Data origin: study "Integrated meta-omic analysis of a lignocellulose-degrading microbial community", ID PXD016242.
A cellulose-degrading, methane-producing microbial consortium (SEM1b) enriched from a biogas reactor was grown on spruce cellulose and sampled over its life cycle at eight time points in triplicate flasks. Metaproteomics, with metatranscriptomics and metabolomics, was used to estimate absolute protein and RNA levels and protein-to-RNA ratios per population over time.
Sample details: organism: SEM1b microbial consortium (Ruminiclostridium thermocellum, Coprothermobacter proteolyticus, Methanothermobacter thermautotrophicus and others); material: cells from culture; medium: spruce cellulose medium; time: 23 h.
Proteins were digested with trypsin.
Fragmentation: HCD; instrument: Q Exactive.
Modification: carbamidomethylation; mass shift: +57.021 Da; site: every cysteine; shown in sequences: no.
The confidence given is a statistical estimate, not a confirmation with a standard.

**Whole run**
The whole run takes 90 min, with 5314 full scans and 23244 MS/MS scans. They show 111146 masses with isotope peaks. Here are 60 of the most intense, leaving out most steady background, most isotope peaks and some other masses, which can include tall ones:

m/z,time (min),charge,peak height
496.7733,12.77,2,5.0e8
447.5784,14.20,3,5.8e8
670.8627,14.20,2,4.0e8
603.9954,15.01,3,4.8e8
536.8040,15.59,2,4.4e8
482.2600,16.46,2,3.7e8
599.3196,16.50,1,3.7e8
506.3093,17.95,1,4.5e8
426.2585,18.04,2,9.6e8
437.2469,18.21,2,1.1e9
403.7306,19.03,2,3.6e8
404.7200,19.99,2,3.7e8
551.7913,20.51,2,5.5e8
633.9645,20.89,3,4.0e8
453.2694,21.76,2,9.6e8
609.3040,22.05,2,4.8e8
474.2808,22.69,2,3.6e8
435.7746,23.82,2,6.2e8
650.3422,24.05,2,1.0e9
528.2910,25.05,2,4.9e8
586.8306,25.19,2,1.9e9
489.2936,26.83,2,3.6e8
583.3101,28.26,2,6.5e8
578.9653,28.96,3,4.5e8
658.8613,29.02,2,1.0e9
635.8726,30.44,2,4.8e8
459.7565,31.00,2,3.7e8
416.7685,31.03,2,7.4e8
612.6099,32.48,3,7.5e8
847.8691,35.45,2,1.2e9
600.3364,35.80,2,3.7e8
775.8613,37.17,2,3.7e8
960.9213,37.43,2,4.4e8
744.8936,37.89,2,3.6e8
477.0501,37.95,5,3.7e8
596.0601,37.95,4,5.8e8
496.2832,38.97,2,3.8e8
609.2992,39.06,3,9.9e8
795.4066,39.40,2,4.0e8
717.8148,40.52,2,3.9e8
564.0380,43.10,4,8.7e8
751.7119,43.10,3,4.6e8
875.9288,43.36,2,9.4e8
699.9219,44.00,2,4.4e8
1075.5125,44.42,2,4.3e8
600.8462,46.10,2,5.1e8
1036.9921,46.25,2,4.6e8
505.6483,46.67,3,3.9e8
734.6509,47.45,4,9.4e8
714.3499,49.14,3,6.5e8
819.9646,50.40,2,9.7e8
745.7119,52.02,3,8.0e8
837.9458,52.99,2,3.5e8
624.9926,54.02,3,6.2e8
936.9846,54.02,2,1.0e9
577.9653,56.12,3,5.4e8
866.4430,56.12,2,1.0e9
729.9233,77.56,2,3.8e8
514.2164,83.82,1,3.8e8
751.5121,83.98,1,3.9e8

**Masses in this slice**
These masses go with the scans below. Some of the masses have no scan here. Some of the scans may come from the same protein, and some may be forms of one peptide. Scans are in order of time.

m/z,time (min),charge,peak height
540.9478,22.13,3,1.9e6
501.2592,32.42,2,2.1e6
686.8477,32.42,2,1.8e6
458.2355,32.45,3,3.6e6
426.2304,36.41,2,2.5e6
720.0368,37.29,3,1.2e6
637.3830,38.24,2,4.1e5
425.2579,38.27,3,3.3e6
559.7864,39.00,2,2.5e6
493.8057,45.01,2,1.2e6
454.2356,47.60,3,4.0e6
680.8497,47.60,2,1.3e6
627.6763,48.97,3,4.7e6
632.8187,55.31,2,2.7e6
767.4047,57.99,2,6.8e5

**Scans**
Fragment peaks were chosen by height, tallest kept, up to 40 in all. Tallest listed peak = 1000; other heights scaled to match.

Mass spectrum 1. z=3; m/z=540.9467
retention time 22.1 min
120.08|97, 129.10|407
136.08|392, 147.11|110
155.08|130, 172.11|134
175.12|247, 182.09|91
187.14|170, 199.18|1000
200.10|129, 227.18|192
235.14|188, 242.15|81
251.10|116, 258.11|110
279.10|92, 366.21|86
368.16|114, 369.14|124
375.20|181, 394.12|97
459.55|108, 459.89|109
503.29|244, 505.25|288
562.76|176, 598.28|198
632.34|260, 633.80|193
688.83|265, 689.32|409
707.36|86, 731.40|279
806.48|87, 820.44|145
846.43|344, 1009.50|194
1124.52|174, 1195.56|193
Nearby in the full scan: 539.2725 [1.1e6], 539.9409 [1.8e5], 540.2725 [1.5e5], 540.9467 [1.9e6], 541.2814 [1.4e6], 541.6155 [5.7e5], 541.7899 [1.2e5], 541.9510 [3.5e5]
Matches:
- LIQAADYDVEKAER (prob. 0.99)
From: ATP-dependent Clp protease ATP-binding subunit ClpX (clpX, F4LVU7, Tepidanaerobacter acetatoxydans)
Fragment assignments: imm(Y) at 136.08, QA-CO internal at 172.11, y1 at 175.12, a2 at 199.18, QA internal at 200.10, b2 at 227.18, IQ internal at 242.15, DY-CO internal at 251.10, AAD internal at 258.11, DY internal at 279.10, y6(2+) at 366.21, y3 at 375.20, DYD internal at 394.12, y4 at 503.29, y8(2+) at 505.25, y9(2+) at 562.76, y10(2+) at 598.28, y5 at 632.34, y11(2+) at 633.80, y12-H2O(2+) at 688.83, y12-NH3(2+) at 689.32, y6 at 731.40, y7 at 846.43, y8 at 1009.50, y9 at 1124.52, y10 at 1195.56

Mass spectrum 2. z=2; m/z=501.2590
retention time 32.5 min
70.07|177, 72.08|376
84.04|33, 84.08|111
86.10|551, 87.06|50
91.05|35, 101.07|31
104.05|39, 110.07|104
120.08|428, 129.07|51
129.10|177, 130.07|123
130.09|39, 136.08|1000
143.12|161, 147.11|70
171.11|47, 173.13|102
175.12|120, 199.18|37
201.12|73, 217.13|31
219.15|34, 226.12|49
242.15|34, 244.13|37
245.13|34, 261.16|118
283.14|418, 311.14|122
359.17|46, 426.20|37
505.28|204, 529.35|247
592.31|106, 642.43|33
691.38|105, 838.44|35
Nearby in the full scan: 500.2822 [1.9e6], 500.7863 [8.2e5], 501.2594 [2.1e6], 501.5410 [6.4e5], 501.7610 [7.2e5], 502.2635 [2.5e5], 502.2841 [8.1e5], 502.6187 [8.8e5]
Matches:
- YFVSPFNK (prob. 0.99)
From: Homocitrate synthase AksA (aksA, O27667, Methanothermobacter thermautotrophicus)
Fragment assignments: imm(P) at 70.07, imm(V) at 72.08, imm(K-NH3) at 84.08, imm(N) at 87.06, imm(F) at 120.08, y1-H2O at 129.10, y1-NH3 at 130.09, imm(Y) at 136.08, y1 at 147.11, PF-CO internal at 217.13, y2-NH3 at 244.13, PF internal at 245.13, y2 at 261.16, a2 at 283.14, b2 at 311.14, PFN internal at 359.17, y4 at 505.28, y5 at 592.31, y6 at 691.38, y7 at 838.44

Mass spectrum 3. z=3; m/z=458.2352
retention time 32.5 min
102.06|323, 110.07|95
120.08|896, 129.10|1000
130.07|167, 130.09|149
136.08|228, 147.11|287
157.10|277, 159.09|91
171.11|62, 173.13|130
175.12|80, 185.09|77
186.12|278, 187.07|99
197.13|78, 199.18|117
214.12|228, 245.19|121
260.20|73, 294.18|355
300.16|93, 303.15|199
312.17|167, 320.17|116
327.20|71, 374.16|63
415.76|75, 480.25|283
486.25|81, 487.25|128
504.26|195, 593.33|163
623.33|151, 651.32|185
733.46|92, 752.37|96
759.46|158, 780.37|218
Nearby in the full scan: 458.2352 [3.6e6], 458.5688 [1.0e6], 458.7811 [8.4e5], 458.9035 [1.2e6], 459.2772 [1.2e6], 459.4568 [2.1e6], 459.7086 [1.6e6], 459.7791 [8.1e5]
Matches:
- YRPSFELGEFK (prob. 0.99)
From: Citramalate synthase (Cthe_2519, A3DIE2, Acetivibrio thermocellus)
Fragment assignments: imm(E) at 102.06, imm(F) at 120.08, y1-H2O at 129.10, y1-NH3 at 130.09, imm(Y) at 136.08, y1 at 147.11, PS-CO internal at 157.10, LG internal at 171.11, PS internal at 185.09, GE internal at 187.07, y2 at 294.18, ELG internal at 300.16, b2-NH3 at 303.15, b2 at 320.17, y4 at 480.25, b4-H2O at 486.25, b4 at 504.26, y5 at 593.33, a5 at 623.33, b5 at 651.32, a6 at 752.37, b6 at 780.37

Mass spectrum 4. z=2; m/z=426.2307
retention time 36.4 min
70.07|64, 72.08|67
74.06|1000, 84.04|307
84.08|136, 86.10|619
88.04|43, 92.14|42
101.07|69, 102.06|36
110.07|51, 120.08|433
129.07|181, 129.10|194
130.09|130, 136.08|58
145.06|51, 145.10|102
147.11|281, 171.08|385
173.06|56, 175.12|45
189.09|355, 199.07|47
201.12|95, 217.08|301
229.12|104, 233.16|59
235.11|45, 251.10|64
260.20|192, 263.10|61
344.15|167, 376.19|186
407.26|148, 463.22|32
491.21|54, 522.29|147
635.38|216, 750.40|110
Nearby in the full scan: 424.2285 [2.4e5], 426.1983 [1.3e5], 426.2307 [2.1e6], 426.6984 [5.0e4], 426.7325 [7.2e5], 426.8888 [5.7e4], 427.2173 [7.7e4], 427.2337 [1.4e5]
Matches:
- TDLDFLK (prob. 0.99)
From: Homocitrate synthase AksA (aksA, O27667, Methanothermobacter thermautotrophicus)
Fragment assignments: a1 at 74.06, imm(K-NH3) at 84.08, imm(L/I) at 86.10, imm(D) at 88.04, imm(F) at 120.08, y1-H2O at 129.10, y1-NH3 at 130.09, y1 at 147.11, a2 at 189.09, b2-H2O at 199.07, DL-CO internal at 201.12, b2 at 217.08, DL internal at 229.12, DF-CO internal at 235.11, y2 at 260.20, DF internal at 263.10, DLD internal at 344.15, LDF internal at 376.19, y3 at 407.26, DLDF internal at 491.21, y4 at 522.29, y5 at 635.38, y6 at 750.40

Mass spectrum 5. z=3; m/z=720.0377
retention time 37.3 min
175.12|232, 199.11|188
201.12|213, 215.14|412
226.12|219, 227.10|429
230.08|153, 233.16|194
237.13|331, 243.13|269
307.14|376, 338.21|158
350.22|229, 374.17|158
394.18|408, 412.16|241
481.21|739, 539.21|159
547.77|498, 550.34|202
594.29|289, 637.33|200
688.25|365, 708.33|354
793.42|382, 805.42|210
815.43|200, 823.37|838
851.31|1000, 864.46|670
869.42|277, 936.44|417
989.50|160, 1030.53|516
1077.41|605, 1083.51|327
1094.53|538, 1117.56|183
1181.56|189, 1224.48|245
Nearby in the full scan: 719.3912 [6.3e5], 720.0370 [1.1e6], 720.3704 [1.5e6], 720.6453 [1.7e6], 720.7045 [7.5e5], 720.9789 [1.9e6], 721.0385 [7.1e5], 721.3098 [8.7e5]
Matches:
- VHIADTVGAISPQGM(ox)DYLVR (prob. 0.99)
From: Homocitrate synthase AksA (aksA, O27667, Methanothermobacter thermautotrophicus)
Fragment assignments: y1 at 175.12, b2 at 237.13, b3 at 350.22, y9(2+) at 547.77, y4 at 550.34, b6 at 637.33, b8 at 793.42, y7-CH4SO at 805.42, b9 at 864.46, y7 at 869.42, y9-CH4SO at 1030.53, y9 at 1094.53, y10-CH4SO at 1117.56, y10 at 1181.56
Probably co-isolated: FCEHNYPEFLDNLSSCK, charge 3, m/z 720.65; its peaks: y2 at 307.14, y3 at 394.18, y4 at 481.21, y5 at 594.29, b5 at 688.25, y6 at 708.33, y7 at 823.37, b6 at 851.31, y8 at 936.44, b8 at 1077.41, y9 at 1083.51, b9 at 1224.48

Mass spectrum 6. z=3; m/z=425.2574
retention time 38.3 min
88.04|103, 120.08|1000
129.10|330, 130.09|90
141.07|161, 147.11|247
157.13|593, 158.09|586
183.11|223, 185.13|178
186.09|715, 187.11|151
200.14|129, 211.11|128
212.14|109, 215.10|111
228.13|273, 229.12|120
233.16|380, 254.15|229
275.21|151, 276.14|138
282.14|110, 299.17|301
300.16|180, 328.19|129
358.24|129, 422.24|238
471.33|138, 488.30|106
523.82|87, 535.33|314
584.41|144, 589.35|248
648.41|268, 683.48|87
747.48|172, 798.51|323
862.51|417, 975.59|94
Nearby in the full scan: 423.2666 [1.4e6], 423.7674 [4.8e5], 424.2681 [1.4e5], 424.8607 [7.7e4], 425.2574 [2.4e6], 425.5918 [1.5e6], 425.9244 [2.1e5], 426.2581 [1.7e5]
Matches:
- INAIDVLLM(ox)KK (prob. 0.99)
From: Dockerin type 1 (Cthe_0258, A3DC18, Acetivibrio thermocellus)
Fragment assignments: imm(D) at 88.04, y1-H2O at 129.10, y1-NH3 at 130.09, y1 at 147.11, a2 at 200.14, b2-NH3 at 211.11, b2 at 228.13, y2 at 275.21, b3-NH3 at 282.14, b3 at 299.17, AID internal at 300.16, IDV internal at 328.19, y3-CH4SO at 358.24, y3 at 422.24, y4-CH4SO at 471.33, y8(2+) at 488.30, y9(2+) at 523.82, y4 at 535.33, y5-CH4SO at 584.41, y5 at 648.41, y6-CH4SO at 683.48, y6 at 747.48, y7-CH4SO at 798.51, y7 at 862.51, y8 at 975.59

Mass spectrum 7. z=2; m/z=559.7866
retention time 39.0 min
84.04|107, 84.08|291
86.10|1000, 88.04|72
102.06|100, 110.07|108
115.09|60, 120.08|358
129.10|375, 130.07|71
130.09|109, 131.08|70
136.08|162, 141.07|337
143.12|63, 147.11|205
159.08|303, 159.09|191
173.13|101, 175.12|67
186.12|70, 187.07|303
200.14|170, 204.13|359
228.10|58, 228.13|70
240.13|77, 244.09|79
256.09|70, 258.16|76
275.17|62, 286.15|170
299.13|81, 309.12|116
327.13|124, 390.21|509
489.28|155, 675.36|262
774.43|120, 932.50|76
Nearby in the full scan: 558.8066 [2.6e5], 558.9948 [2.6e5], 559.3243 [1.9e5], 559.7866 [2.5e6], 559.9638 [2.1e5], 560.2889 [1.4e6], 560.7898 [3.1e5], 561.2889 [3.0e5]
Matches:
- ADGTVWVWGK (prob. 0.99)
From: Dockerin type 1 (Cthe_0258, A3DC18, Acetivibrio thermocellus)
Fragment assignments: imm(K-NH3) at 84.08, imm(D) at 88.04, y1-H2O at 129.10, y1-NH3 at 130.09, y1 at 147.11, a2 at 159.08, imm(W) at 159.09, y2-H2O at 186.12, b2 at 187.07, y2 at 204.13, b3 at 244.09, b4-H2O at 327.13, y3 at 390.21, y4 at 489.28, y5 at 675.36, y6 at 774.43, y8 at 932.50

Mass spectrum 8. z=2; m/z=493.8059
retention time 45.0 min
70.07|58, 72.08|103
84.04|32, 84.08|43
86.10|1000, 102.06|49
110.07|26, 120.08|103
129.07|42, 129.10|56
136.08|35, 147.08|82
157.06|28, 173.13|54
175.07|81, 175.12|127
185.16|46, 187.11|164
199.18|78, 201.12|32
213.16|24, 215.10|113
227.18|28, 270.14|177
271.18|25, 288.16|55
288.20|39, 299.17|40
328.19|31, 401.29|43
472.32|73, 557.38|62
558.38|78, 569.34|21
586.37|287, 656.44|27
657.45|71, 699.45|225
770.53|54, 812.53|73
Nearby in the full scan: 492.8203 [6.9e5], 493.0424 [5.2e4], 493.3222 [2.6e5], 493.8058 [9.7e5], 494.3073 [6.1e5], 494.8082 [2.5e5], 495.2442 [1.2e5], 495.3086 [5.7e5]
Matches:
- SSLLNAILR (prob. 0.99)
From: tRNA modification GTPase MnmE (mnmE, A0A1H3AK90, Tepidimicrobium xylanilyticum)
Fragment assignments: imm(L/I) at 86.10, a2 at 147.08, b2-H2O at 157.06, SL-CO internal at 173.13, b2 at 175.07, y1 at 175.12, LL-CO internal at 199.18, SL internal at 201.12, LL internal at 227.18, b3-H2O at 270.14, y2-NH3 at 271.18, b3 at 288.16, y2 at 288.20, LNA internal at 299.17, y3 at 401.29, y4 at 472.32, y5-NH3 at 569.34, y5 at 586.37, y6 at 699.45, y7 at 812.53

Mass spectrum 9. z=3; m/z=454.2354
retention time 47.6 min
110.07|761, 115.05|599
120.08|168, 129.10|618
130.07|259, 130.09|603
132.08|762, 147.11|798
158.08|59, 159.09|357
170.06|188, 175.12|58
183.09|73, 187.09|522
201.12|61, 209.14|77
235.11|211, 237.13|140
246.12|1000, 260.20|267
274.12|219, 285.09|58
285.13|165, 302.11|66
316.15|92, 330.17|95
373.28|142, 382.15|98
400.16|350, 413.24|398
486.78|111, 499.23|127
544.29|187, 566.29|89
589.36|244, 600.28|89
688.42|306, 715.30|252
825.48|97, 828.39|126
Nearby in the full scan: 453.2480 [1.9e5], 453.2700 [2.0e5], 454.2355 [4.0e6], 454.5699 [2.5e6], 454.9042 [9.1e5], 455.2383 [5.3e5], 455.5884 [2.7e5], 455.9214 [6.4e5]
Matches:
- SWDFHVTDILK (prob. 0.99)
From: Citramalate synthase (Cthe_2519, A3DIE2, Acetivibrio thermocellus)
Fragment assignments: imm(H) at 110.07, imm(F) at 120.08, y1-H2O at 129.10, y1-NH3 at 130.09, y1 at 147.11, imm(W) at 159.09, VT internal at 201.12, HV-CO internal at 209.14, HV internal at 237.13, a2 at 246.12, y2 at 260.20, b2 at 274.12, FH internal at 285.13, WD internal at 302.11, VTD internal at 316.15, TDI internal at 330.17, y3 at 373.28, DFH internal at 400.16, y7(2+) at 413.24, y8(2+) at 486.78, DFHV internal at 499.23, y9(2+) at 544.29, y5 at 589.36, y6 at 688.42, y7 at 825.48

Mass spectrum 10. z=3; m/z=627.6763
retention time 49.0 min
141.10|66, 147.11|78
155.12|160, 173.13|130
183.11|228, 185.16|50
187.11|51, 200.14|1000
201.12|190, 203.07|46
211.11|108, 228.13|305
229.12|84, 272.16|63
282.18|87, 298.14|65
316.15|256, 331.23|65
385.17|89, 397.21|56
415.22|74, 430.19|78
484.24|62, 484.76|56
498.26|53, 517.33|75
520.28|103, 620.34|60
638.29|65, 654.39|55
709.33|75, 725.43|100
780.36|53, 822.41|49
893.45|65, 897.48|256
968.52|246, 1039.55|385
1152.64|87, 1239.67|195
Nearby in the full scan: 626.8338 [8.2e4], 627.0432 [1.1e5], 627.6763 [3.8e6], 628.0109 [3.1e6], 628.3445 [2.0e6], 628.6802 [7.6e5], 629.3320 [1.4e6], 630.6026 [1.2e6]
Matches:
- NLSDIVSIAAGDAHSVALK (prob. 0.99)
From: Dockerin type 1 (Cthe_0258, A3DC18, Acetivibrio thermocellus)
Fragment assignments: y1 at 147.11, LS-CO internal at 173.13, LS-H2O internal at 183.11, VS internal at 187.11, a2 at 200.14, LS internal at 201.12, SD internal at 203.07, b2-NH3 at 211.11, b2 at 228.13, DI internal at 229.12, SIA internal at 272.16, b3-NH3 at 298.14, LSD internal at 316.15, y3 at 331.23, SDIV internal at 415.22, b4 at 430.19, y10(2+) at 484.76, y5 at 517.33, y11(2+) at 520.28, y13(2+) at 620.34, y6 at 654.39, y7 at 725.43, y9 at 897.48, y10 at 968.52, y11 at 1039.55, y12 at 1152.64, y13 at 1239.67

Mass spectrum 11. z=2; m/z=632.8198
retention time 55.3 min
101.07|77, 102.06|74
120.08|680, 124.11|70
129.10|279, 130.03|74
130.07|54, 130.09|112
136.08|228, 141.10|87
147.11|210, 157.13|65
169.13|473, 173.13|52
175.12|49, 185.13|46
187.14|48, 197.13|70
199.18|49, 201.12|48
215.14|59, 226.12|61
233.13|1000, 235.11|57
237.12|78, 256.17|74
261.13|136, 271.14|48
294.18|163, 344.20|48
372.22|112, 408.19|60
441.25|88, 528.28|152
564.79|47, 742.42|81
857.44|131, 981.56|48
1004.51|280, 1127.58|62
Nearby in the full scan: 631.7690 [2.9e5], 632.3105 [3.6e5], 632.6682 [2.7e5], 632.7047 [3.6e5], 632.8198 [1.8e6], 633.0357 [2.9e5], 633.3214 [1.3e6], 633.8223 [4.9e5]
Matches:
- M(ox)IFDTISFFK (prob. 0.99)
From: Citramalate synthase (Cthe_2519, A3DIE2, Acetivibrio thermocellus)
Fragment assignments: imm(F) at 120.08, y1-H2O at 129.10, y1-NH3 at 130.09, y1 at 147.11, IS-CO internal at 173.13, TI-CO internal at 187.14, b2-CH4SO at 197.13, IS internal at 201.12, TI internal at 215.14, a2 at 233.13, SF internal at 235.11, b2 at 261.13, y2 at 294.18, b3-CH4SO at 344.20, b3 at 408.19, y3 at 441.25, y4 at 528.28, y6 at 742.42, y7 at 857.44, y8 at 1004.51

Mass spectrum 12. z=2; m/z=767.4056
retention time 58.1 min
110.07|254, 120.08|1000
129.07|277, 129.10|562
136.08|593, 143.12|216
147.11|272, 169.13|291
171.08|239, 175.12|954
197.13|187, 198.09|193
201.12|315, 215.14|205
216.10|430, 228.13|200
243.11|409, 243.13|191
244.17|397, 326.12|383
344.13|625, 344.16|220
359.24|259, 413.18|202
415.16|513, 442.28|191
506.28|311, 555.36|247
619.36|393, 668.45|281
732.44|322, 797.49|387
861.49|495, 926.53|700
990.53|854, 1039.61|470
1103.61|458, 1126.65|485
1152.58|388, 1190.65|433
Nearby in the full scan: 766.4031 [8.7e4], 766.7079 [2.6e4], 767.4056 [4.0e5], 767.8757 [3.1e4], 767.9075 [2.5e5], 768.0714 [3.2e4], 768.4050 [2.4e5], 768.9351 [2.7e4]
Matches:
- AGNTSLEELIM(ox)ALR (prob. 0.99)
From: Homocitrate synthase AksA (aksA, O27667, Methanothermobacter thermautotrophicus)
Fragment assignments: b2 at 129.07, y1 at 175.12, b3 at 243.11, b4 at 344.16, y3 at 359.24, b5-H2O at 413.18, y4-CH4SO at 442.28, y4 at 506.28, y5-CH4SO at 555.36, y5 at 619.36, y6-CH4SO at 668.45, y6 at 732.44, y7-CH4SO at 797.49, y7 at 861.49, y8-CH4SO at 926.53, y8 at 990.53, y9-CH4SO at 1039.61, y9 at 1103.61, y10-CH4SO at 1126.65, y10 at 1190.65

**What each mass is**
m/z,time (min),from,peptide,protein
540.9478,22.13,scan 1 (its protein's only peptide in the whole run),LIQAADYDVEKAER,clpX (rests on one peptide)
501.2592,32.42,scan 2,YFVSPFNK,aksA
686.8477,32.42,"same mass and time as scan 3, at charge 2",YRPSFELGEFK,Citramalate synthase (A3DIE2)
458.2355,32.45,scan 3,YRPSFELGEFK,Citramalate synthase (A3DIE2)
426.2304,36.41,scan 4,TDLDFLK,aksA
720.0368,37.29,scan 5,VHIADTVGAISPQGM(ox)DYLVR,aksA
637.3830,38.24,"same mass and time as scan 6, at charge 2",INAIDVLLM(ox)KK,Dockerin type 1 (A3DC18)
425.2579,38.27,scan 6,INAIDVLLM(ox)KK,Dockerin type 1 (A3DC18)
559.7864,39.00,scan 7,ADGTVWVWGK,Dockerin type 1 (A3DC18)
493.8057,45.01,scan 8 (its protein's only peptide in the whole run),SSLLNAILR,mnmE (rests on one peptide)
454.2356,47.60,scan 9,SWDFHVTDILK,Citramalate synthase (A3DIE2)
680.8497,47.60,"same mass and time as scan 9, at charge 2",SWDFHVTDILK,Citramalate synthase (A3DIE2)
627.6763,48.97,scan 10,NLSDIVSIAAGDAHSVALK,Dockerin type 1 (A3DC18)
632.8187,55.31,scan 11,M(ox)IFDTISFFK,Citramalate synthase (A3DIE2)
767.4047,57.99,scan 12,AGNTSLEELIM(ox)ALR,aksA

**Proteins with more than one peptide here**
- Scans 2, 4, 5 and 12: 4 peptides of Homocitrate synthase AksA (aksA, O27667, Methanothermobacter thermautotrophicus). These scans cover residues 3-10, 157-163, 177-196 and 243-256 of its 391 residues.
- Scans 3, 9 and 11: 3 peptides of Citramalate synthase (Cthe_2519, A3DIE2, Acetivibrio thermocellus). These scans cover residues 119-129, 138-147 and 404-414 of its 539 residues.
- Scans 6, 7 and 10: 3 peptides of Dockerin type 1 (Cthe_0258, A3DC18, Acetivibrio thermocellus). These scans cover residues 46-56, 317-335 and 386-395 of its 469 residues.